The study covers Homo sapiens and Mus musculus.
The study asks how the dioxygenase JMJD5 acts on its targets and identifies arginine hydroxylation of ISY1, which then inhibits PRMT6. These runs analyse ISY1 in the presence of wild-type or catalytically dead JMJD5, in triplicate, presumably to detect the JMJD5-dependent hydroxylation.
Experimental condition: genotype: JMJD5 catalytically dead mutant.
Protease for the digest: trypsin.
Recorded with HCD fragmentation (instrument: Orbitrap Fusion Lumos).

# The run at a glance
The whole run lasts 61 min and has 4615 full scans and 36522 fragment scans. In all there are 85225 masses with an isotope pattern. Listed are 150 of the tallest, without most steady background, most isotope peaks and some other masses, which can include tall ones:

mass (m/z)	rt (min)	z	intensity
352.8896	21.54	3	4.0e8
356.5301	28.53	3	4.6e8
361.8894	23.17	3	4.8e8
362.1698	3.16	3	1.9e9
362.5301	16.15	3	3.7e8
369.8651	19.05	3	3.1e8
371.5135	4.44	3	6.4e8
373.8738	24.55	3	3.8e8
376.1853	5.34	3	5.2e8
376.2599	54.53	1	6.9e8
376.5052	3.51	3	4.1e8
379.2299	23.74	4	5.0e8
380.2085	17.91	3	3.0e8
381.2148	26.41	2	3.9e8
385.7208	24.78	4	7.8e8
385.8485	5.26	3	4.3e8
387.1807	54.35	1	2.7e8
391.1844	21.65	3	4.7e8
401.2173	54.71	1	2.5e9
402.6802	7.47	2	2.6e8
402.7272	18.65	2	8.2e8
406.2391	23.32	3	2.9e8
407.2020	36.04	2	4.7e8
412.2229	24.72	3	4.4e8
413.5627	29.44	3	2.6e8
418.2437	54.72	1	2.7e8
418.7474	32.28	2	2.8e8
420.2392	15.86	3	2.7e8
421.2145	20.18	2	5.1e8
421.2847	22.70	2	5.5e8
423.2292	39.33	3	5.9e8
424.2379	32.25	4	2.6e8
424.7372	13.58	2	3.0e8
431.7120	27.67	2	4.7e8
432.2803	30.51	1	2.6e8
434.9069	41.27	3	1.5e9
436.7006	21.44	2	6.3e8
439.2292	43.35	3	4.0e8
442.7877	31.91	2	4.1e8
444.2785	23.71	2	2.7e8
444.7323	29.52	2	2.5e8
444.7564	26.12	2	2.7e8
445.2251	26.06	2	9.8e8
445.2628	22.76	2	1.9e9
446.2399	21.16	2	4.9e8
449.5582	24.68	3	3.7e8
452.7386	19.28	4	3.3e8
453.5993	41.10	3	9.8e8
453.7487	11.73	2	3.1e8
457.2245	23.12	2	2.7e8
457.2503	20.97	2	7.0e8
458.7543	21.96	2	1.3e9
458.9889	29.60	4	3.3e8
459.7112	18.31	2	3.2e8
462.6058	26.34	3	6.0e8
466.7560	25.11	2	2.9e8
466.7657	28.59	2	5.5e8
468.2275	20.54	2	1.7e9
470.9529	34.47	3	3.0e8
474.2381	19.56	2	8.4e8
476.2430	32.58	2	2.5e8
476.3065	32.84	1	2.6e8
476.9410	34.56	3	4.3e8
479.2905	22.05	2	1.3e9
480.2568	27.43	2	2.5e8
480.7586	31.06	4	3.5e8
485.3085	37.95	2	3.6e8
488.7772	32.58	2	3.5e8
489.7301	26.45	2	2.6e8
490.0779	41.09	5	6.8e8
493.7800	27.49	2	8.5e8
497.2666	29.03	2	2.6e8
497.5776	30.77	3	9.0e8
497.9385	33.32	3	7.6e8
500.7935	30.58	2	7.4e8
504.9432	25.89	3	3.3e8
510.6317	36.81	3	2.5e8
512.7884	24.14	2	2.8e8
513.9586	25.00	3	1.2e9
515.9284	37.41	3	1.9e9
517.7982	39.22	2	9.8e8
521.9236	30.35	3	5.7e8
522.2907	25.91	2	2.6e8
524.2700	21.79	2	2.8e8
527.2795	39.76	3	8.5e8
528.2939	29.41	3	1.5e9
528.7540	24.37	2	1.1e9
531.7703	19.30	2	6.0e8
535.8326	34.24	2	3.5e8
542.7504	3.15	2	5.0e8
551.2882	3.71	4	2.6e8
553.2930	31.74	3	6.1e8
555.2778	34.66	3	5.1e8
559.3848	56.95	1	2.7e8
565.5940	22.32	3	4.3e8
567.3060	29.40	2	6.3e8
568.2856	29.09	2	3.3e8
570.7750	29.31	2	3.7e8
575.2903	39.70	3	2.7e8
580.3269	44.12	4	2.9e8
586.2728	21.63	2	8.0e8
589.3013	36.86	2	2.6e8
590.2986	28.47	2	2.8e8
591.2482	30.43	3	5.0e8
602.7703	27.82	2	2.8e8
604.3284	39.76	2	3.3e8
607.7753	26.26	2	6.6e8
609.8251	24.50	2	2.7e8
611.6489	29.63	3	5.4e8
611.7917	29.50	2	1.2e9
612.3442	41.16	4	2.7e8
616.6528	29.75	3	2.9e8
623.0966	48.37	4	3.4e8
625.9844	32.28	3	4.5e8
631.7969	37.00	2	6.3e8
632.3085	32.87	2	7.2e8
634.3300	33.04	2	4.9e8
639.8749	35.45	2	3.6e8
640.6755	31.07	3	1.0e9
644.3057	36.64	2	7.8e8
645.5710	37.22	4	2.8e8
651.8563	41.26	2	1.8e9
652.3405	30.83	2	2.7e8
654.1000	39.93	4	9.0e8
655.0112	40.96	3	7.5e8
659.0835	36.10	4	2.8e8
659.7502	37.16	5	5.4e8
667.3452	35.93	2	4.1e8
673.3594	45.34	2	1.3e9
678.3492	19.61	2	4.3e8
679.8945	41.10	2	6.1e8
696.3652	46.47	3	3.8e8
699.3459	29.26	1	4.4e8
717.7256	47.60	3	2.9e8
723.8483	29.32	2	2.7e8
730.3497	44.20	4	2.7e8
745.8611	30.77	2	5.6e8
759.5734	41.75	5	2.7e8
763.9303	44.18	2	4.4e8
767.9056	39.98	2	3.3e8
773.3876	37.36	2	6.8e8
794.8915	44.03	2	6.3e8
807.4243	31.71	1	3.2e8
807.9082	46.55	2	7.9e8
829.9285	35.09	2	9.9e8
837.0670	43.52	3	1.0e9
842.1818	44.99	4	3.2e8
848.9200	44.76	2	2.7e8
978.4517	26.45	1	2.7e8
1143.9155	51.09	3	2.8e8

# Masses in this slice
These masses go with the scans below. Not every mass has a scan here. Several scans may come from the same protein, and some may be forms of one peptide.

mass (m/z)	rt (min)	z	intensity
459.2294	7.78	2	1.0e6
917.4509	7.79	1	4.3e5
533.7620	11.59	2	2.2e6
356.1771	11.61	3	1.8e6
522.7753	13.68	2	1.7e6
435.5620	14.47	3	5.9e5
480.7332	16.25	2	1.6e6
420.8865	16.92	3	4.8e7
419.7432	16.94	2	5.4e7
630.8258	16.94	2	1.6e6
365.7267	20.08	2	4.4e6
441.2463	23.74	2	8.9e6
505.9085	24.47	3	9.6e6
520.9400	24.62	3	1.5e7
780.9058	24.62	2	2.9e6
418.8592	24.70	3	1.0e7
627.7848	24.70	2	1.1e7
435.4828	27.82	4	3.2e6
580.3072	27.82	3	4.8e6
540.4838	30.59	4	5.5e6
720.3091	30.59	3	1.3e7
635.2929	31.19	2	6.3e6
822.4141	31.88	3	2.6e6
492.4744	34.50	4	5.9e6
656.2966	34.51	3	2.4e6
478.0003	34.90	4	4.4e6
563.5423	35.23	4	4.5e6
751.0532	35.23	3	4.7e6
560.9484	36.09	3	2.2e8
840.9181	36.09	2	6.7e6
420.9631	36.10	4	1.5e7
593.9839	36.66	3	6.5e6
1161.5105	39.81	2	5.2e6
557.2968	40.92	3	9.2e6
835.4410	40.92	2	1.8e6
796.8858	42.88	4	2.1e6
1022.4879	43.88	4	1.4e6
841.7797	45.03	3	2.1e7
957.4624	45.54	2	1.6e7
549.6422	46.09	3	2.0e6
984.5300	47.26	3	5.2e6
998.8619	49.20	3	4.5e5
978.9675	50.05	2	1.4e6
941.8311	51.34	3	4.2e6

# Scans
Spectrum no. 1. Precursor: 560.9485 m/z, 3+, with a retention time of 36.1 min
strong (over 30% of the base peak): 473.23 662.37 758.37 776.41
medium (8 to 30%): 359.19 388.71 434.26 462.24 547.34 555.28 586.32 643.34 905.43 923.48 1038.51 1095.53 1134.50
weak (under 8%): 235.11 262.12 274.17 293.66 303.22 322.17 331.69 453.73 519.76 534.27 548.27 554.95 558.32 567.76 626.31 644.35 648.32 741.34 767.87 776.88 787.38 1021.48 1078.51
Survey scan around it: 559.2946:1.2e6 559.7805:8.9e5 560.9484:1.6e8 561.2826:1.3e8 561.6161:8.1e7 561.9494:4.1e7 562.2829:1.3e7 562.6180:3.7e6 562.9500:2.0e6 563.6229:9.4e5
Fragment annotation: 262.12 [int FN], 274.17 [y4++], 293.66 [b5++], 303.22 [y2], 322.17 [b6++], 331.69 [y5++], 359.19 [b3], 388.71 [y6++], 434.26 [y3], 453.73 [y7-NH3++], 462.24 [y7++], 473.23 [b4], 519.76 [y8++], 547.34 [y4], 548.27 [y9++], 554.95 [prec-H2O+++], 555.28 [prec-NH3+++], 558.32 [a5], 567.76 [b10++], 586.32 [b5], 626.31 [b6-NH3], 643.34 [b6], 644.35 [y5-H2O], 662.37 [y5], 741.34 [b7-NH3], 758.37 [b7], 767.87 [b13++], 776.41 [y6], 905.43 [b8], 923.48 [y7], 1021.48 [y8-NH3], 1038.51 [y8], 1078.51 [y9-NH3], 1095.53 [y9], 1134.50 [b10]
Proposed sequence: RAMNLGDFNDIMRK
How sure: very high, 99%
From: Trinucleotide repeat-containing gene 6B protein (TNRC6B, Q9UPQ9)

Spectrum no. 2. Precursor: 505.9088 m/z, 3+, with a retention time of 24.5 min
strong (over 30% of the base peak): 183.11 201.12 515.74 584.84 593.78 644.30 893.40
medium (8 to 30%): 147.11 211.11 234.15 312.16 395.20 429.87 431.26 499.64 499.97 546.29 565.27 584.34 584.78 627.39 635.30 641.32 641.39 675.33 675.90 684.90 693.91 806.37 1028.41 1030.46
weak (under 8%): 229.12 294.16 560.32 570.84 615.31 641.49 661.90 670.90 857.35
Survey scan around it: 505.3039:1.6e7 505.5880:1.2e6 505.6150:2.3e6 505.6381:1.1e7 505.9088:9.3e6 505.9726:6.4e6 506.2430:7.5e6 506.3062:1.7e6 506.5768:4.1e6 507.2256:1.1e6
Fragment annotation: 147.11 [y1], 201.12 [a2], 211.11 [b2-H2O], 229.12 [b2], 294.16 [int GVH], 395.20 [int TGVH], 429.87 [y12+++], 431.26 [y4], 515.74 [y9++], 546.29 [y5], 565.27 [y10++], 584.78 [y11-H2O++], 593.78 [y11++], 635.30 [y12-H2O++], 644.30 [y12++], 675.33 [y6], 806.37 [y7], 893.40 [y8], 1030.46 [y9]
Proposed sequence: EVTGVHSMEDNGIK
How sure: very high, 99%
From: Forkhead box protein P2 (FOXP2, O15409)

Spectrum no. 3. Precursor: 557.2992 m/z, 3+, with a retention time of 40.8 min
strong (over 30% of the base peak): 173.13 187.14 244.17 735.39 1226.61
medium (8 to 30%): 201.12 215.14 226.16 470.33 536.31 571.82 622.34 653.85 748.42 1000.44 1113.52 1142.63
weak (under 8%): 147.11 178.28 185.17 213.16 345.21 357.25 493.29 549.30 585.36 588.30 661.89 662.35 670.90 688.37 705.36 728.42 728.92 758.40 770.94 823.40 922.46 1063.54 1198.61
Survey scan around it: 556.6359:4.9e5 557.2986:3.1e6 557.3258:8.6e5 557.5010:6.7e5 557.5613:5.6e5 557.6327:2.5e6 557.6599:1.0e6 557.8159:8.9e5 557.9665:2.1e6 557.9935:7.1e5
Fragment annotation: 147.11 [y1], 173.13 [a2], 201.12 [b2], 226.16 [y2-H2O], 244.17 [y2], 357.25 [y3], 470.33 [y4], 585.36 [y5], 653.85 [y11++], 735.39 [y12++], 748.42 [y6], 823.40 [b7], 922.46 [b8]
Proposed sequence: SLYSRESVYDLLPK
How sure: very high, 99%
From: Nuclear factor of activated T-cells 5 (NFAT5, O94916)

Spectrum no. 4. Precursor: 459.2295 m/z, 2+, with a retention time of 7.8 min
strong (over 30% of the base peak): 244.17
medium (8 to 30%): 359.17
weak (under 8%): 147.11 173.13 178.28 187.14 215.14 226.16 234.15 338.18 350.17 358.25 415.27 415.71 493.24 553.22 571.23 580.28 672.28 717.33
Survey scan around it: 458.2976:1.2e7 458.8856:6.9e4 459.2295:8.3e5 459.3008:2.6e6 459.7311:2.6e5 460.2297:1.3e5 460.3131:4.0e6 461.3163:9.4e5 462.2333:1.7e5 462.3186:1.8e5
Fragment annotation: 147.11 [y1], 173.13 [a2], 338.18 [b3], 350.17 [y6-H2O++], 359.17 [y6++], 415.71 [y7++], 493.24 [y4], 580.28 [y5], 672.28 [b6], 717.33 [y6]
Proposed sequence: SLHSC[Carbamidomethyl]SVK
How sure: very high, 99%
From: Nuclear factor of activated T-cells 5 (NFAT5, O94916)

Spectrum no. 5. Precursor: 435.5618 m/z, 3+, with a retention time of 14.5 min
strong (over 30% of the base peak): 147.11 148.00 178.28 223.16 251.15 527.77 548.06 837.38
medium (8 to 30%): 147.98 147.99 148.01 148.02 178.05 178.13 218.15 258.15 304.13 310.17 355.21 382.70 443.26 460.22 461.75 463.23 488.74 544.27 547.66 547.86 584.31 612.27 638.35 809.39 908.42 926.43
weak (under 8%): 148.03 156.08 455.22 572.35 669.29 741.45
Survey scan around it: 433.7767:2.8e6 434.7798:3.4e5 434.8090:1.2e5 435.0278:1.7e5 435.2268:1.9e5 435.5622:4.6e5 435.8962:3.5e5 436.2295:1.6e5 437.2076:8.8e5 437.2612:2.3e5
Fragment annotation: 147.11 [y1], 218.15 [y2], 223.16 [a2], 251.15 [b2], 443.26 [y5], 460.22 [b8++], 463.23 [b4], 527.77 [y10++], 544.27 [b10++], 584.31 [y11++], 612.27 [int PDRQD], 669.29 [int PDRQDG]
Proposed sequence: HLPDRQDGPAAK
How sure: very high, 99%
From: G-patch domain and KOW motifs-containing protein (GPKOW, Q92917)

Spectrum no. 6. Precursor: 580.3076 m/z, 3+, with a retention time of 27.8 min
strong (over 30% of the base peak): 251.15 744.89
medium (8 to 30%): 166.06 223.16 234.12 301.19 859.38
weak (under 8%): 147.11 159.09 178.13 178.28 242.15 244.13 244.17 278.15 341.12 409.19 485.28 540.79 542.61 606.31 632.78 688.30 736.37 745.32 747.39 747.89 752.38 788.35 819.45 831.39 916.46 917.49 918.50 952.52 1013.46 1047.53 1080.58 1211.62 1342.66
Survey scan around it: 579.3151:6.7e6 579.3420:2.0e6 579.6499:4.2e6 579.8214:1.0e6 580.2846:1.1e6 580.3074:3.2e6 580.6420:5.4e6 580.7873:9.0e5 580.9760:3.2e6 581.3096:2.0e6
Fragment annotation: 147.11 [y1], 223.16 [a2], 251.15 [b2], 278.15 [y2], 409.19 [y3], 542.61 [y13+++], 736.37 [y12-NH3++], 744.89 [y12++]
Proposed sequence: LHPITRLENQQMMK
How sure: high, 90%
From: Kinesin-like protein KIF3B (KIF3B, O15066)

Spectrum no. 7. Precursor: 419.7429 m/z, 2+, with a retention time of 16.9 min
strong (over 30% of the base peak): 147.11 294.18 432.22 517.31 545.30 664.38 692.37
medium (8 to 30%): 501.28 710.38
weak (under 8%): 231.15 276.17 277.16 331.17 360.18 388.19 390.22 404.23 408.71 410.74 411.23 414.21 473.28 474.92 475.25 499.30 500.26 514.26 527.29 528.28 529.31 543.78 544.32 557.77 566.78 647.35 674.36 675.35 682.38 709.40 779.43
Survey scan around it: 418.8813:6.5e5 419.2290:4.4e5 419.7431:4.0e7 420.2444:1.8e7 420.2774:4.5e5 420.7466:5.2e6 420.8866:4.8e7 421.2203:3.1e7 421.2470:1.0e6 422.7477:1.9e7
Fragment annotation: 147.11 [y1], 276.17 [y2-H2O], 277.16 [y2-NH3], 294.18 [y2], 331.17 [b3], 404.23 [a4], 410.74 [prec-H2O++], 411.23 [prec-NH3++], 414.21 [b4-H2O], 432.22 [b4], 517.31 [a5], 527.29 [b5-H2O], 528.28 [b5-NH3], 545.30 [b5], 664.38 [a6], 674.36 [b6-H2O], 675.35 [b6-NH3], 682.38 [y6], 692.37 [b6]
Proposed sequence: RSSTIFK
How sure: very high, 99%
From: Nuclear factor of activated T-cells 5 (NFAT5, O94916)

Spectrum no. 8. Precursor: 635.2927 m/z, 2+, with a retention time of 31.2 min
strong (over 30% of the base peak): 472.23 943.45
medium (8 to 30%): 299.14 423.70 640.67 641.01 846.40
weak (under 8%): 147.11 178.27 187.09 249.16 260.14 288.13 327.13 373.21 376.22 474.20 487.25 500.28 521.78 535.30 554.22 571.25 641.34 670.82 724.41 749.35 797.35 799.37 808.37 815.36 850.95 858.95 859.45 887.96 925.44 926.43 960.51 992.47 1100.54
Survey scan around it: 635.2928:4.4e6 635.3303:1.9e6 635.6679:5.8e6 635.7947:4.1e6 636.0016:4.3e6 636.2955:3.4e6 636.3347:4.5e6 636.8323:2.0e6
Fragment annotation: 147.11 [y1], 299.14 [a2], 327.13 [b2], 373.21 [y3], 423.70 [y7++], 472.23 [y8++], 474.20 [int PDFN], 487.25 [y4], 571.25 [int PPDFN], 749.35 [y6], 846.40 [y7], 925.44 [y8-H2O], 926.43 [y8-NH3], 943.45 [y8]
Proposed sequence: YYPPDFNPEK
How sure: very high, 99%
From: Probable splicing factor YJU2B (YJU2B, P13994)

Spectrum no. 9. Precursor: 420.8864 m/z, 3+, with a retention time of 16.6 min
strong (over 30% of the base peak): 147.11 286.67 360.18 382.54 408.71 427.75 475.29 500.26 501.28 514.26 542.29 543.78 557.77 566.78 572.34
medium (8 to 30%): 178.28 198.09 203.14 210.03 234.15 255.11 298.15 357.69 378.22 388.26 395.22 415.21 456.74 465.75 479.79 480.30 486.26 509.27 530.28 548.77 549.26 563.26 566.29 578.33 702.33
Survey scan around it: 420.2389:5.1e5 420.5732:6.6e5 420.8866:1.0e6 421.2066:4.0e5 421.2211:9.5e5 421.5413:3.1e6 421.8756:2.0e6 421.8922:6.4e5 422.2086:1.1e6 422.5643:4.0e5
Fragment annotation: 147.11 [y1], 234.15 [y2], 255.11 [b2-NH3], 360.18 [b6++], 382.54 [y10+++], 408.71 [b7++], 415.21 [prec-NH3+++], 486.26 [y9-H2O++], 514.26 [b9++], 542.29 [y5], 548.77 [b10-H2O++], 549.26 [b10-NH3++], 557.77 [b10++], 563.26 [b5], 702.33 [b6-NH3]
Proposed sequence: DRSGFRPPNSK
How sure: very high, 99%
From: Trinucleotide repeat-containing gene 6B protein (TNRC6B, Q9UPQ9)

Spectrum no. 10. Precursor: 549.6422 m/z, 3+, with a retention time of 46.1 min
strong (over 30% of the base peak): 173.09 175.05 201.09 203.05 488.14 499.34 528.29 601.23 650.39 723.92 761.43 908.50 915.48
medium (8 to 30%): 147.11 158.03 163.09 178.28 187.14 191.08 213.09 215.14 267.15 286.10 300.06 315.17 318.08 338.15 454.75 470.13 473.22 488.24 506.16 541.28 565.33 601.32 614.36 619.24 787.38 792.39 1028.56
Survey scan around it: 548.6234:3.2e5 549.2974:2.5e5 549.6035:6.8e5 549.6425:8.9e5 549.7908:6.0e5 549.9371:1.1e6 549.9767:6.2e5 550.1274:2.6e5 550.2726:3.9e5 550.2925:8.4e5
Fragment annotation: 147.11 [y1], 173.09 [a2], 187.14 [y3++], 201.09 [b2], 473.22 [int TEEL], 565.33 [y9++], 650.39 [y11++], 723.92 [y12++]
Proposed sequence: AEFGLLQRTEELLK
How sure: high, 90%
From: Intraflagellar transport protein 81 homolog (IFT81, Q8WYA0)

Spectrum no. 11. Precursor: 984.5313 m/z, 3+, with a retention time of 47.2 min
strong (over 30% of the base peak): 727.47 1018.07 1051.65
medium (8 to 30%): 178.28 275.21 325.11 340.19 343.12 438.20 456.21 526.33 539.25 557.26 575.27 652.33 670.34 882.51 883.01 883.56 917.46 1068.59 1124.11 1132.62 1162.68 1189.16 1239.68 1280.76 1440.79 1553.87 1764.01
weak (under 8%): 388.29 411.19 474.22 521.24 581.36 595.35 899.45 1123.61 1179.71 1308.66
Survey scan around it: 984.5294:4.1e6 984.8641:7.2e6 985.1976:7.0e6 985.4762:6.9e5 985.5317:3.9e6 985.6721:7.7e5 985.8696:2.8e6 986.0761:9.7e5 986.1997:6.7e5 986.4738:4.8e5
Fragment annotation: 275.21 [y2], 340.19 [int PEI], 343.12 [b4-H2O], 388.29 [y3], 456.21 [b5-H2O], 474.22 [b5], 526.33 [y10++], 557.26 [b6-H2O], 575.27 [b6], 581.36 [int PEILK], 595.35 [int PSSPIL], 670.34 [b7-H2O], 727.47 [y6], 882.51 [y16++], 883.01 [y16++ iso1], 883.56 [y8], 899.45 [b9-H2O], 917.46 [b9], 1018.07 [y19++], 1051.65 [y10], 1068.59 [y20++], 1123.61 [y21-H2O++], 1124.11 [y21-NH3++], 1132.62 [y21++], 1162.68 [y11-NH3], 1179.71 [y11], 1189.16 [y22++], 1239.68 [y23++], 1280.76 [y12], 1440.79 [y13], 1553.87 [y14], 1764.01 [y16]
Proposed sequence: DGSTLTLQTPSSPILC[Carbamidomethyl]TQPAGVPEILKK
How sure: very high, 99%
From: Nuclear factor of activated T-cells 5 (NFAT5, O94916)

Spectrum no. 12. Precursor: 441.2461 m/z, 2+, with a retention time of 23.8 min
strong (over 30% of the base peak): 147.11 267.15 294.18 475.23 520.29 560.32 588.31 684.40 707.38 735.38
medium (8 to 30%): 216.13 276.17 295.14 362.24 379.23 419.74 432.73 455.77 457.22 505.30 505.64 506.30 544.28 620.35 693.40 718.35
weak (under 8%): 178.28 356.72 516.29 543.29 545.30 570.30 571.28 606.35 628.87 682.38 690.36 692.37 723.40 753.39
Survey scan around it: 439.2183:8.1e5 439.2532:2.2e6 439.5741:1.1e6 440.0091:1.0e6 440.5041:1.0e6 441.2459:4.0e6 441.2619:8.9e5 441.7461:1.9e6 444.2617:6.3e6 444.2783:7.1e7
Compared with scan 7, this peptide measures about 43.01 Da heavier. Recurring here: that scan's y1, y2 and y6. Shifted by that mass: scan 7's b4 to 475.23, b5 to 588.31, b6 to 735.38.
Fragment annotation: 147.11 [y1], 276.17 [y2-H2O], 294.18 [y2], 432.73 [prec-NH3++], 457.22 [b4-H2O], 475.23 [b4], 560.32 [a5], 570.30 [b5-H2O], 571.28 [b5-NH3], 588.31 [b5], 682.38 [y6], 707.38 [a6], 718.35 [b6-NH3], 735.38 [b6]
Proposed sequence: [Carbamyl]-RSSTIFK
How sure: high, 85%
From: Nuclear factor of activated T-cells 5 (NFAT5, O94916)

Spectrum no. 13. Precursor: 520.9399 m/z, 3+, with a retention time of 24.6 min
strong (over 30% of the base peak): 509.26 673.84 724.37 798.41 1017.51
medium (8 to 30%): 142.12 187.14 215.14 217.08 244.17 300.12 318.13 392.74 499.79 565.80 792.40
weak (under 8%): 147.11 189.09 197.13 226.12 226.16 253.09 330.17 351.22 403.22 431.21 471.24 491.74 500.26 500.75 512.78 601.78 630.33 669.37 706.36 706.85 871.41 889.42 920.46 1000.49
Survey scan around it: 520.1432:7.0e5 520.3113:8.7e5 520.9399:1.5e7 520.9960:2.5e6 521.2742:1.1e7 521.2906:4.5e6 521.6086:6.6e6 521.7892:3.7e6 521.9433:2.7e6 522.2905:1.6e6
Fragment annotation: 147.11 [y1], 187.14 [a2], 189.09 [int TS], 197.13 [b2-H2O], 215.14 [b2], 217.08 [int SE], 226.12 [int PQ], 300.12 [int TSE-H2O], 318.13 [int TSE], 330.17 [int SEI], 403.22 [a4], 431.21 [b4], 500.26 [y8-H2O++], 500.75 [y8-NH3++], 509.26 [y8++], 565.80 [y9++], 630.33 [y10++], 673.84 [y11++], 724.37 [y12++], 792.40 [y6], 920.46 [y7], 1000.49 [y8-NH3], 1017.51 [y8]
Proposed sequence: ITSEIPQTERMQK
How sure: very high, 99%
From: SAP domain-containing ribonucleoprotein (SARNP, P82979)

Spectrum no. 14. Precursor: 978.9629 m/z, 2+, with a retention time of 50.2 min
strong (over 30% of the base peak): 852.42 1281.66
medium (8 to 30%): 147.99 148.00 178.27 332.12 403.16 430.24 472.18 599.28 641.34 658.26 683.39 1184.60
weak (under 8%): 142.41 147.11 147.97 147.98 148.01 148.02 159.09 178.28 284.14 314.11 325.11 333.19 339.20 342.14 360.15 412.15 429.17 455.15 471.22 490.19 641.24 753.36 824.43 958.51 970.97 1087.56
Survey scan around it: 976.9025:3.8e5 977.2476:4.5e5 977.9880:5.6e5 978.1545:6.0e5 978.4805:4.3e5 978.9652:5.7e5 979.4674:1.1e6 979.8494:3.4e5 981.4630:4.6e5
Fragment annotation: 147.11 [y1], 159.09 [W immonium], 284.14 [int WP], 314.11 [b3-H2O], 332.12 [b3], 333.19 [y2], 360.15 [int SNAS], 403.16 [b4], 430.24 [y3], 471.22 [int PPEF], 472.18 [b5-H2O], 490.19 [b5], 599.28 [int PPEFQ], 641.34 [y11++], 658.26 [b6-H2O], 683.39 [y6], 958.51 [y8], 1087.56 [y9], 1184.60 [y10], 1281.66 [y11]
Proposed sequence: [Carbamyl]-SSNASWPPEFQPGVPWK
How sure: high, 85%
From: Trinucleotide repeat-containing gene 6B protein (TNRC6B, Q9UPQ9)

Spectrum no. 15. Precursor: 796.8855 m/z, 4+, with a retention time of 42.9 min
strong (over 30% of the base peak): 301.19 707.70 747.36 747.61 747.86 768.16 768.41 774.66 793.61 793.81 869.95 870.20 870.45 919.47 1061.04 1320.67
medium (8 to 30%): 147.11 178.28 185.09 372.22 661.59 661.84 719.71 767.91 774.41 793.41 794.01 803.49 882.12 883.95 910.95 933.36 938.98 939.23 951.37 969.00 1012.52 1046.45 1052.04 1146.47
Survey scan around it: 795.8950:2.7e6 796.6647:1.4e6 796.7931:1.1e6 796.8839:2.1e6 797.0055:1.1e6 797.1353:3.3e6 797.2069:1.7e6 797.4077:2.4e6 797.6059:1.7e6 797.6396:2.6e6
Fragment annotation: 147.11 [y1], 301.19 [y3], 372.22 [y4], 707.70 [y21+++], 883.95 [y17++], 910.95 [y18-NH3++], 919.47 [y18++], 933.36 [b8-H2O], 951.37 [b8], 969.00 [y19++], 1012.52 [y20++], 1046.45 [b9-H2O], 1052.04 [y21-H2O++], 1061.04 [y21++], 1320.67 [y13-NH3]
Proposed sequence: QWTSMMEGLPSVATQEANMHKN[Deamidated]GAIVAPGK
How sure: moderate, 65%
Close rivals: QWTSMMEGLPSVATQEAN[Deamidated]MHKNGAIVAPGK (very low, 10%)
The doubt is over which residue is modified.
From: Trinucleotide repeat-containing gene 6B protein (TNRC6B, Q9UPQ9), if the peptide is right

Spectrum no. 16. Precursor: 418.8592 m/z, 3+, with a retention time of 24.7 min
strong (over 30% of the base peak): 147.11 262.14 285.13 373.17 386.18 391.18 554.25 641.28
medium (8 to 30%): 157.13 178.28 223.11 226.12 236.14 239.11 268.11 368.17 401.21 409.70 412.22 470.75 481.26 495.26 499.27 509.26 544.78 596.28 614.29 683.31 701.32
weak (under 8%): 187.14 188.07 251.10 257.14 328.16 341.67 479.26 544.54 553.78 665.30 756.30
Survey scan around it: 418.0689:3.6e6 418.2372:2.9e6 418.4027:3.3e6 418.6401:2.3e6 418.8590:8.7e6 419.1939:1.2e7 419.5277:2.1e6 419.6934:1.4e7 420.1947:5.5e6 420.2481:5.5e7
Fragment annotation: 147.11 [y1], 223.11 [int SY-CO], 239.11 [int HT], 251.10 [int SY], 257.14 [a2], 262.14 [y2], 285.13 [b2], 368.17 [b3-H2O], 373.17 [y3-H2O], 386.18 [b3], 391.18 [y3], 481.26 [b4-H2O], 499.27 [b4], 554.25 [y4], 596.28 [b5-H2O], 614.29 [b5], 641.28 [y5], 683.31 [b6-H2O], 701.32 [b6], 756.30 [y6]
Proposed sequence: FHTLDSYEDK
How sure: very high, 99%
From: Probable splicing factor YJU2B (YJU2B, P13994)

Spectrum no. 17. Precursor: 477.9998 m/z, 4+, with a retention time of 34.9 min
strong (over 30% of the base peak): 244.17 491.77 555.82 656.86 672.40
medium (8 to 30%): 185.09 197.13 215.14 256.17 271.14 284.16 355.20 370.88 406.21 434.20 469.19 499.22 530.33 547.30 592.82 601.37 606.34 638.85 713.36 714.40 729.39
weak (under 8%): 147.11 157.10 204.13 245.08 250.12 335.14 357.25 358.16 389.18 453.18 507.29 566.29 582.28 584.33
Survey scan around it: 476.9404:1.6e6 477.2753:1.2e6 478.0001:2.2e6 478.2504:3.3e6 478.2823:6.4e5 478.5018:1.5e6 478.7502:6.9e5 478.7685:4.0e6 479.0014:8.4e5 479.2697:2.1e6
Fragment annotation: 147.11 [y1], 157.10 [b2], 271.14 [b3], 335.14 [int GNY], 370.88 [y8+++], 406.21 [a4], 434.20 [b4], 507.29 [y7++], 547.30 [y8-NH3++], 555.82 [y8++], 606.34 [y9++], 656.86 [y10++], 729.39 [y11-H2O++]
Proposed sequence: VGNYYTTPIYRFRMK
How sure: very high, 99%
From: Probable splicing factor YJU2B (YJU2B, P13994)

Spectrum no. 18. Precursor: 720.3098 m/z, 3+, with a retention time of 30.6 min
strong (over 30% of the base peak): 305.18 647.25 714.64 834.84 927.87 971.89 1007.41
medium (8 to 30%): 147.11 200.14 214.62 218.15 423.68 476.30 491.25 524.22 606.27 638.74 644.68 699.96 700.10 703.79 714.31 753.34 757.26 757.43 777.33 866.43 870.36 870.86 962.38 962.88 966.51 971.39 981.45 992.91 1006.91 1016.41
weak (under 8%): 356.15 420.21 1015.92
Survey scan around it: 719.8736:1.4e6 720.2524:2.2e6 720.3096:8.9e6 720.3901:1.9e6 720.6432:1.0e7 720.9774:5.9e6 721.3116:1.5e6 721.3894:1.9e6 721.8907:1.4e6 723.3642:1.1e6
Fragment annotation: 147.11 [y1], 200.14 [y2-H2O], 214.62 [b3++], 218.15 [y2], 305.18 [y3], 420.21 [y4], 423.68 [b6++], 491.25 [y5], 524.22 [b8++], 606.27 [y6], 638.74 [b10-NH3++], 647.25 [b10++], 703.79 [b11++], 714.31 [prec-H2O+++], 714.64 [prec-NH3+++], 753.34 [y7], 777.33 [b12++], 834.84 [b13++], 866.43 [y8], 870.36 [b14++], 870.86 [b14++ iso1], 927.87 [b15++], 962.38 [b16-H2O++], 962.88 [b16-NH3++], 971.39 [b16++], 971.89 [b16++ iso1], 981.45 [y9], 992.91 [y17-H2O++], 1006.91 [b17++], 1007.41 [b17++ iso1]
Proposed sequence: RRDC[Carbamidomethyl]EESNMDIFDADSAK
How sure: very high, 99%
From: Nuclear factor of activated T-cells 5 (NFAT5, O94916)

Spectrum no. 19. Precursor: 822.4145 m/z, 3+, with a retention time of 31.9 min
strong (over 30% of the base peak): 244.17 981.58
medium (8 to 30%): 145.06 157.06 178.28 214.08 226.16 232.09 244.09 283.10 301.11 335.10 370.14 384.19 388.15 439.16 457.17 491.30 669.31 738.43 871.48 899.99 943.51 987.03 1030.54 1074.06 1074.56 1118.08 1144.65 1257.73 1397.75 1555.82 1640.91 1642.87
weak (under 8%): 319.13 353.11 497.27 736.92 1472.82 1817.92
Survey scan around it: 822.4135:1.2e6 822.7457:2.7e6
Fragment annotation: 145.06 [b2], 214.08 [b3-H2O], 226.16 [y2-H2O], 232.09 [b3], 244.17 [y2], 301.11 [b4-H2O], 319.13 [b4], 384.19 [int PASQ], 388.15 [b5-H2O], 491.30 [y9++], 497.27 [int PASQL], 736.92 [y13++], 871.48 [y16++], 899.99 [y17++], 943.51 [y18++], 981.58 [y9], 987.03 [y19++], 1030.54 [y20++], 1074.06 [y21++], 1074.56 [y21++ iso1], 1144.65 [y10], 1257.73 [y11], 1472.82 [y13], 1640.91 [y15]
Proposed sequence: SGSSSSSSGTPASQLYPQSRGLVPK
How sure: very high, 99%
From: Kinesin-like protein KIF3B (KIF3B, O15066)

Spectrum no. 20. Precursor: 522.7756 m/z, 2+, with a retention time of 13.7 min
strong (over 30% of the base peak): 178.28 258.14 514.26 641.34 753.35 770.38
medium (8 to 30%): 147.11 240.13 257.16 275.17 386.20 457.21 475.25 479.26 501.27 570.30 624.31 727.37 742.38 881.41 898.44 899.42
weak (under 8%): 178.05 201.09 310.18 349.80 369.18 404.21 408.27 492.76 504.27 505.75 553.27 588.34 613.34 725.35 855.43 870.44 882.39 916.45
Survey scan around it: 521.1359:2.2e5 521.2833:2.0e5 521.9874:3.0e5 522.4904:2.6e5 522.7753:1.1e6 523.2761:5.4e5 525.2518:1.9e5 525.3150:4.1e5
Fragment annotation: 147.11 [y1], 201.09 [int AE], 257.16 [y2-H2O], 258.14 [y2-NH3], 275.17 [y2], 386.20 [y3-H2O], 404.21 [y3], 457.21 [b3], 475.25 [y4], 514.26 [prec-NH3++], 553.27 [b4-NH3], 570.30 [b4], 588.34 [y5], 613.34 [a5], 624.31 [b5-NH3], 641.34 [b5], 742.38 [a6], 753.35 [b6-NH3], 770.38 [b6], 870.44 [a7], 881.41 [b7-NH3], 898.44 [b7]
Proposed sequence: [Carbamyl]-RQEIAEQK
How sure: high, 85%
From: Kinesin-like protein KIF3B (KIF3B, O15066) (or a close relative)

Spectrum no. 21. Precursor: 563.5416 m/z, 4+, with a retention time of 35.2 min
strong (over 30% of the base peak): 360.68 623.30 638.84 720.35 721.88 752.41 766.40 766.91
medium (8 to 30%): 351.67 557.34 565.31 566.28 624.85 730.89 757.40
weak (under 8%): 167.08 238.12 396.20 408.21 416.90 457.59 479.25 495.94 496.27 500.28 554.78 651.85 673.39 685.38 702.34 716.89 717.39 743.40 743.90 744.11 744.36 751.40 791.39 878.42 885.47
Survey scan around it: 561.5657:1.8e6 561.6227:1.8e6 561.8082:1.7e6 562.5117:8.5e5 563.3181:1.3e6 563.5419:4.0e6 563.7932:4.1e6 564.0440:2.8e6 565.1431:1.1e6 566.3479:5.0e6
Fragment annotation: 351.67 [y8-H2O++], 360.68 [y8++], 396.20 [y9++], 408.21 [y4], 479.25 [y5], 500.28 [b4], 565.31 [b9++], 566.28 [y6], 623.30 [y7], 638.84 [b10++], 720.35 [y8], 721.88 [b12-H2O++], 730.89 [b12++], 757.40 [b13-H2O++], 766.40 [b13++], 766.91 [b13++ iso1], 791.39 [y9], 878.42 [y10]
Proposed sequence: RTEIISRSWFPSAPGSASSSK
How sure: very high, 99%
From: Probable splicing factor YJU2B (YJU2B, P13994)

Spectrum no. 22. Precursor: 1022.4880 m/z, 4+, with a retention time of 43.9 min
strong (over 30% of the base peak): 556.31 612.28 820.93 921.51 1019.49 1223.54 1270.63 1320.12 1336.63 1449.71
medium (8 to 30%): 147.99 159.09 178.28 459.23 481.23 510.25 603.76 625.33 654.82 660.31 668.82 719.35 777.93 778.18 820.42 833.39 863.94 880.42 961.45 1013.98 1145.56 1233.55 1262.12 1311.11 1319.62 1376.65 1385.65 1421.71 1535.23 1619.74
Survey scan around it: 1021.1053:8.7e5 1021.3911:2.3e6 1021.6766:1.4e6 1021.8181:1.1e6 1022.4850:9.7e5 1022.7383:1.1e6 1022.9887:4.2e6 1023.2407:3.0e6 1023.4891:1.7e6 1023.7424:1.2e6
Fragment annotation: 159.09 [W immonium], 459.23 [b5], 481.23 [b9++], 510.25 [y9++], 556.31 [y5], 603.76 [b11-NH3++], 612.28 [b11++], 625.33 [y6-H3PO4], 660.31 [b12-NH3++], 668.82 [b12++], 719.35 [b7], 833.39 [b8], 921.51 [y9-H3PO4], 961.45 [b9], 1019.49 [y9], 1223.54 [b11], 1270.63 [y26-H3PO4++], 1311.11 [y26-NH3++], 1319.62 [y26++], 1320.12 [y26++ iso1], 1336.63 [b12], 1421.71 [a13], 1449.71 [b13]
Proposed sequence: TRGGSPYNQFDIIPGDTLGGHTGPAGDSWLPAKS[Phospho]PPTNK
How sure: high, 90%
From: Trinucleotide repeat-containing gene 6B protein (TNRC6B, Q9UPQ9)

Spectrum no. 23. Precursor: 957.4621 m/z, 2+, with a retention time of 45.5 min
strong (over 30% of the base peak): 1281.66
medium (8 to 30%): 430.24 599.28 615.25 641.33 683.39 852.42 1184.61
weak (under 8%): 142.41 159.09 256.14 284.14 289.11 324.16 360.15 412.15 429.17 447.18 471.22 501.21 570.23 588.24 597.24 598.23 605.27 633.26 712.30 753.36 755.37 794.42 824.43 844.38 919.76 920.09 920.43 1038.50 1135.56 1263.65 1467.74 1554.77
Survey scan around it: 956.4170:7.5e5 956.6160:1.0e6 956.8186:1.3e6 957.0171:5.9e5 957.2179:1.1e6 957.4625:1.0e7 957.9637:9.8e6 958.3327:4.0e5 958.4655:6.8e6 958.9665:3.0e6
Against scan 14, the neutral mass is about 43.00 Da lighter. Recurring here: scan 14's y3, y6, y10, y11 and y11++. Shifted by that mass: scan 14's b3 to 289.11, b4 to 360.15, b5 to 447.18.
Fragment annotation: 159.09 [W immonium], 256.14 [int WP-CO], 284.14 [int WP], 289.11 [b3], 324.16 [int PPE], 360.15 [b4], 429.17 [b5-H2O], 430.24 [y3], 447.18 [b5], 471.22 [int PPEF], 599.28 [int PPEFQ], 605.27 [a6], 615.25 [b6-H2O], 633.26 [b6], 641.33 [y11++], 683.39 [y6], 712.30 [b7-H2O], 794.42 [y7-NH3], 1184.61 [y10], 1263.65 [y11-H2O], 1281.66 [y11], 1467.74 [y12], 1554.77 [y13]
Proposed sequence: SSNASWPPEFQPGVPWK
How sure: high, 90%
From: Trinucleotide repeat-containing gene 6B protein (TNRC6B, Q9UPQ9)

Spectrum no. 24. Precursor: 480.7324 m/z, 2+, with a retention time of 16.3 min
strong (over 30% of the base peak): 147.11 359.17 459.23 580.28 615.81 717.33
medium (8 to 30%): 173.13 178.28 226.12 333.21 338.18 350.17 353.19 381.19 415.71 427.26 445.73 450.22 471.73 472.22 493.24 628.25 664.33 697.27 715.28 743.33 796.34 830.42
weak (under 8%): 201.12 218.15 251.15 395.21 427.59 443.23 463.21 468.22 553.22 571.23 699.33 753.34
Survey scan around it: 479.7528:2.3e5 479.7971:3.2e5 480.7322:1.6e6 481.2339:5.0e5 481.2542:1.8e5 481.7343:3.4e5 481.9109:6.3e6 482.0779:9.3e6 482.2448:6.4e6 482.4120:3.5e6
Against scan 4, this peptide measures about 43.01 Da heavier. The peaks in common include that scan's y1, y4, y5, y6, y6++ and y7++. Moved by the same mass: that scan's b3 to 381.19, b6 to 715.28.
Fragment annotation: 147.11 [y1], 226.12 [b2-H2O], 251.15 [int LH], 333.21 [y3], 338.18 [int LHS], 350.17 [y6-H2O++], 353.19 [a3], 359.17 [y6++], 381.19 [b3], 415.71 [y7++], 468.22 [b4], 471.73 [prec-H2O++], 472.22 [prec-NH3++], 493.24 [y4], 580.28 [y5], 628.25 [b5], 697.27 [b6-H2O], 699.33 [y6-H2O], 715.28 [b6], 717.33 [y6], 796.34 [b7-H2O], 830.42 [y7]
Proposed sequence: [Carbamyl]-SLHSC[Carbamidomethyl]SVK
How sure: high, 90%
From: Nuclear factor of activated T-cells 5 (NFAT5, O94916)

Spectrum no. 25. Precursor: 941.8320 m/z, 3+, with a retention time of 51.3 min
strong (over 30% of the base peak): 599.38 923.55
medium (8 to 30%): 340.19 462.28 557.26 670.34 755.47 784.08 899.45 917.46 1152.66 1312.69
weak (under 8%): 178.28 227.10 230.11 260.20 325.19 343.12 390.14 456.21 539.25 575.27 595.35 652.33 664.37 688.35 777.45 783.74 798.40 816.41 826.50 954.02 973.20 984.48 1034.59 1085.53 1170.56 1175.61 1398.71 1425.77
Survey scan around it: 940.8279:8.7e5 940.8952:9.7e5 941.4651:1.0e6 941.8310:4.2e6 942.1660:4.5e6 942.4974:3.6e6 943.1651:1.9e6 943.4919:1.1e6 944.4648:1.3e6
Compared with scan 11, this peptide measures about 128.10 Da lighter. Recurring here: that scan's b6 and b9. Moved by the same mass, divided by the ion's charge: that scan's y3 to 260.20 (y2 here), y6 to 599.38 (y5 here), y8 to 755.47 (y7 here), y10 to 923.55 (y9 here), y10++ to 462.28 (y9++ here).
Fragment annotation: 227.10 [int PE], 230.11 [int QT], 260.20 [y2], 325.19 [int PAGV], 340.19 [int PEI], 343.12 [b4-H2O], 390.14 [int C[Carbamidomethyl]TQ], 456.21 [b5-H2O], 462.28 [y9++], 557.26 [b6-H2O], 575.27 [b6], 595.35 [int PSSPIL], 599.38 [y5], 670.34 [b7-H2O], 688.35 [b7], 755.47 [y7], 798.40 [b8-H2O], 816.41 [b8], 826.50 [y8], 899.45 [b9-H2O], 917.46 [b9], 923.55 [y9], 954.02 [y18++], 1034.59 [y10-NH3], 1152.66 [y11], 1170.56 [b12-H2O], 1312.69 [y12], 1398.71 [b14], 1425.77 [y13]
Proposed sequence: DGSTLTLQTPSSPILC[Carbamidomethyl]TQPAGVPEILK
How sure: high, 90%
From: Nuclear factor of activated T-cells 5 (NFAT5, O94916)

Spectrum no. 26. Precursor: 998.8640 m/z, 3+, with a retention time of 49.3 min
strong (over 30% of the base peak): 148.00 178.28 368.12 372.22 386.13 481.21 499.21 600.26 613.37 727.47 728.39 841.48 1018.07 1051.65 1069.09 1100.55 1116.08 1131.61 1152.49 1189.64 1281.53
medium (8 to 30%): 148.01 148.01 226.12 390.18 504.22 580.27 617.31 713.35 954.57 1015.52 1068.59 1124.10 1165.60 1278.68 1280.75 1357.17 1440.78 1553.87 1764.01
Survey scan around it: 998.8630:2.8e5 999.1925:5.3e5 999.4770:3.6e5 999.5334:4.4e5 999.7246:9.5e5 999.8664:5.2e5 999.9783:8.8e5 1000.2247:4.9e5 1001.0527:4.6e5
Fragment annotation: 226.12 [int PAG], 386.13 [b4-H2O], 499.21 [b5-H2O], 600.26 [b6-H2O], 713.35 [b7-H2O], 727.47 [y6], 1018.07 [y19++], 1051.65 [y10], 1068.59 [y20++], 1069.09 [y20++ iso1], 1124.10 [y21-NH3++], 1280.75 [y12], 1440.78 [y13], 1553.87 [y14], 1764.01 [y16]
Proposed sequence: [Carbamyl]-DGSTLTLQTPSSPILC[Carbamidomethyl]TQPAGVPEILKK
How sure: very low, 30%
From: Nuclear factor of activated T-cells 5 (NFAT5, O94916), if the peptide is right

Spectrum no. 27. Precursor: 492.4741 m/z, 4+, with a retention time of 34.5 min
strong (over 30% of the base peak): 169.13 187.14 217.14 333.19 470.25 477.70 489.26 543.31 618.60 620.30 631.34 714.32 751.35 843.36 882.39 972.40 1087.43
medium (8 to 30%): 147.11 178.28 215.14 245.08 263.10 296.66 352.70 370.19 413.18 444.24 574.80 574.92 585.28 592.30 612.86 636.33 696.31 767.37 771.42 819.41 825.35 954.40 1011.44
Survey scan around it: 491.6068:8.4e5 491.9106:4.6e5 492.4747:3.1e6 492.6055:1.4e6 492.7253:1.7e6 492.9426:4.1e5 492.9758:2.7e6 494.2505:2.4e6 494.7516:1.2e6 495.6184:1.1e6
Fragment annotation: 147.11 [y1], 217.14 [a2], 245.08 [int DE], 263.10 [int FD], 333.19 [y2], 413.18 [y6-H2O++], 470.25 [y3], 477.70 [y7-H2O++], 489.26 [int NRAF], 574.92 [y13+++], 585.28 [y4], 618.60 [y14+++], 696.31 [y5-H2O], 714.32 [y5], 825.35 [y6-H2O], 843.36 [y6], 954.40 [y7-H2O], 972.40 [y7], 1087.43 [y8]
Proposed sequence: IMNRAFFDEEEDHWK
How sure: very high, 99%
From: Kinesin-like protein KIF3B (KIF3B, O15066)

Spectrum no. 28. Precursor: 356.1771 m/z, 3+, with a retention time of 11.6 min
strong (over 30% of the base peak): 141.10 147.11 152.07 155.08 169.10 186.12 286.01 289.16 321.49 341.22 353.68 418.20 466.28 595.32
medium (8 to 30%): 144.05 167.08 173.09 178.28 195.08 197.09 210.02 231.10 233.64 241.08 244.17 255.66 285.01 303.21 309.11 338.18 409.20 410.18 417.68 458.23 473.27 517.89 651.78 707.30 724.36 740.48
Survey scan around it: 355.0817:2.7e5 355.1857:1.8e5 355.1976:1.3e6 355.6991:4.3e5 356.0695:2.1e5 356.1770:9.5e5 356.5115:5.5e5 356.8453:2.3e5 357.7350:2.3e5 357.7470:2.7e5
Fragment annotation: 147.11 [y1], 186.12 [a2], 197.09 [b2-NH3], 233.64 [y3++], 289.16 [y4-H2O++], 303.21 [y2], 353.68 [y5-H2O++], 418.20 [y6-H2O++], 466.28 [y3], 595.32 [y4], 724.36 [y5]
Proposed sequence: NVEEEYRK
How sure: very high, 99%
From: Mediator of RNA polymerase II transcription subunit 23 (MED23, Q9ULK4)

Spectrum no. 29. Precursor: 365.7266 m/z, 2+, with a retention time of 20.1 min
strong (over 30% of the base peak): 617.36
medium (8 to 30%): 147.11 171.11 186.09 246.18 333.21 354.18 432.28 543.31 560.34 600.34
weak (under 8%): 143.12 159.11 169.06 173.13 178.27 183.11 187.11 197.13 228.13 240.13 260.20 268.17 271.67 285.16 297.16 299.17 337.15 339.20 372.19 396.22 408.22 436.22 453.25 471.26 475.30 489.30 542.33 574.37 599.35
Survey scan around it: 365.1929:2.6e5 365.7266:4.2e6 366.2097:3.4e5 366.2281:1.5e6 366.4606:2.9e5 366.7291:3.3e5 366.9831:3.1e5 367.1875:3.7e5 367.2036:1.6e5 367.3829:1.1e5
Fragment annotation: 143.12 [a2], 147.11 [y1], 159.11 [int VS-CO], 171.11 [b2], 186.09 [int GQ], 187.11 [int VS], 228.13 [int QV], 246.18 [y2], 271.67 [y5-H2O++], 285.16 [int GQV], 299.17 [b3], 333.21 [y3], 372.19 [int GQVS], 432.28 [y4], 542.33 [y5-H2O], 543.31 [y5-NH3], 560.34 [y5], 599.35 [y6-H2O], 600.34 [y6-NH3], 617.36 [y6]
Proposed sequence: LGQVSVK
How sure: high, 95%
From: Kinesin-like protein KIF3B (KIF3B, O15066) (or a close relative)

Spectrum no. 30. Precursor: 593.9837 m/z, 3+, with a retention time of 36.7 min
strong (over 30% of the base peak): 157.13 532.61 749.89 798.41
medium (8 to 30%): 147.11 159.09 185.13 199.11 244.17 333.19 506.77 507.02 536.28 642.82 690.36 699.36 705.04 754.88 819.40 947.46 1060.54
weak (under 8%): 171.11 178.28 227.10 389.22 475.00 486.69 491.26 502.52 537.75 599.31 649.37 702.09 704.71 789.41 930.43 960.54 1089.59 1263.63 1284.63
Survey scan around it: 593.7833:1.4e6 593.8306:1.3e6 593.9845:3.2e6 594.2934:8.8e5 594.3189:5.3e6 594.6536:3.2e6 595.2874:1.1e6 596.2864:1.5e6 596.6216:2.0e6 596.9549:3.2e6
Fragment annotation: 147.11 [y1], 157.13 [a2], 159.09 [W immonium], 171.11 [int PT-CO], 185.13 [b2], 199.11 [int PT], 333.19 [y2], 491.26 [y4], 532.61 [y14+++], 536.28 [int PTLSH], 599.31 [y10++], 642.82 [y11++], 649.37 [int PTLSHI], 690.36 [y6], 699.36 [y12++], 749.89 [y13++], 789.41 [y14-H2O++], 798.41 [y14++], 819.40 [y7], 930.43 [y8-NH3], 947.46 [y8], 1060.54 [y9], 1284.63 [y11]
Proposed sequence: ALPTLSHIQEAQSAWK
How sure: very high, 99%
From: Probable splicing factor YJU2B (YJU2B, P13994)

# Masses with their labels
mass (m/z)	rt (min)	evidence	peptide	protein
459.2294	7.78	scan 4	SLHSC[Carbamidomethyl]SVK	NFAT5
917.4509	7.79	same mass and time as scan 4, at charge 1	SLHSC[Carbamidomethyl]SVK	NFAT5
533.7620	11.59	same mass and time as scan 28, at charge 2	NVEEEYRK	MED23
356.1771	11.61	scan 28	NVEEEYRK	MED23
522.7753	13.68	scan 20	[Carbamyl]-RQEIAEQK	KIF3B (or a close relative)
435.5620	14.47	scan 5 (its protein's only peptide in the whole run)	HLPDRQDGPAAK	GPKOW (rests on one peptide)
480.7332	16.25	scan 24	[Carbamyl]-SLHSC[Carbamidomethyl]SVK	NFAT5
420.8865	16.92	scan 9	DRSGFRPPNSK	TNRC6B
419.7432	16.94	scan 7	RSSTIFK	NFAT5
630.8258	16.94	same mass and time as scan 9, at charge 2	DRSGFRPPNSK	TNRC6B
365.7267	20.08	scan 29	LGQVSVK	KIF3B (or a close relative)
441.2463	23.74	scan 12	[Carbamyl]-RSSTIFK	NFAT5
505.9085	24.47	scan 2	EVTGVHSMEDNGIK	FOXP2
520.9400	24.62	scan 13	ITSEIPQTERMQK	SARNP
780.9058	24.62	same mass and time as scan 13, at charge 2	ITSEIPQTERMQK	SARNP
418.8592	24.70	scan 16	FHTLDSYEDK	YJU2B
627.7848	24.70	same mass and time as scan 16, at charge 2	FHTLDSYEDK	YJU2B
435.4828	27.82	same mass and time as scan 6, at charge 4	LHPITRLENQQMMK	KIF3B
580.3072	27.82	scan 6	LHPITRLENQQMMK	KIF3B
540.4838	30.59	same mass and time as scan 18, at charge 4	RRDC[Carbamidomethyl]EESNMDIFDADSAK	NFAT5
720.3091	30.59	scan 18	RRDC[Carbamidomethyl]EESNMDIFDADSAK	NFAT5
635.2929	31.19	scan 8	YYPPDFNPEK	YJU2B
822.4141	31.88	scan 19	SGSSSSSSGTPASQLYPQSRGLVPK	KIF3B
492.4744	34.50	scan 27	IMNRAFFDEEEDHWK	KIF3B
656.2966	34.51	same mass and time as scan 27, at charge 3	IMNRAFFDEEEDHWK	KIF3B
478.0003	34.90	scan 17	VGNYYTTPIYRFRMK	YJU2B
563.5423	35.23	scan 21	RTEIISRSWFPSAPGSASSSK	YJU2B
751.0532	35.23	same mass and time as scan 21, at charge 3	RTEIISRSWFPSAPGSASSSK	YJU2B
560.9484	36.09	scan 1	RAMNLGDFNDIMRK	TNRC6B
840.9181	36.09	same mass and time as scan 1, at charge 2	RAMNLGDFNDIMRK	TNRC6B
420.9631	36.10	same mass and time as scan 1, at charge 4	RAMNLGDFNDIMRK	TNRC6B
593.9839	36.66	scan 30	ALPTLSHIQEAQSAWK	YJU2B
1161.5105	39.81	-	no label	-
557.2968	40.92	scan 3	SLYSRESVYDLLPK	NFAT5
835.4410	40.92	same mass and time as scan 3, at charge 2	SLYSRESVYDLLPK	NFAT5
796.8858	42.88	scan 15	QWTSMMEGLPSVATQEANMHKN[Deamidated]GAIVAPGK (uncertain)	TNRC6B, if the peptide is right
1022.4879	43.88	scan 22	TRGGSPYNQFDIIPGDTLGGHTGPAGDSWLPAKS[Phospho]PPTNK	TNRC6B
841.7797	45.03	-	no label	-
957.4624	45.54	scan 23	SSNASWPPEFQPGVPWK	TNRC6B
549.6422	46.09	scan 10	AEFGLLQRTEELLK	IFT81
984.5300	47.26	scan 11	DGSTLTLQTPSSPILC[Carbamidomethyl]TQPAGVPEILKK	NFAT5
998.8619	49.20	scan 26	[Carbamyl]-DGSTLTLQTPSSPILC[Carbamidomethyl]TQPAGVPEILKK (only a guess)	NFAT5, if the peptide is right
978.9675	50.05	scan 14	[Carbamyl]-SSNASWPPEFQPGVPWK	TNRC6B
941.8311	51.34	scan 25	DGSTLTLQTPSSPILC[Carbamidomethyl]TQPAGVPEILK	NFAT5

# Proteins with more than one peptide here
- Scans 1, 9, 14, 22 and 23: 4 peptides of Trinucleotide repeat-containing gene 6B protein (TNRC6B, Q9UPQ9). These scans cover residues 1100-1124, 1428-1466 and 1471-1487 of its 1833 residues. Scan 15 may belong here too.
- Scans 3, 4, 7, 11, 12, 18, 24 and 25: 6 peptides of Nuclear factor of activated T-cells 5 (NFAT5, O94916). These scans cover residues 20-33, 214-231, 423-458 and 617-623 of its 1531 residues. Scan 26 may belong here too.
- Scans 6, 19, 20, 27 and 29: 5 peptides of Kinesin-like protein KIF3B (KIF3B, O15066). These scans cover residues 38-44, 496-503, 599-627 and 723-747 of its 747 residues. 2 of the peptides could also come from a close relative.
- Scans 8, 16, 17, 21 and 30: 5 peptides of Probable splicing factor YJU2B (YJU2B, P13994). These scans cover residues 10-19, 76-90, 162-177, 233-242 and 247-267 of its 396 residues.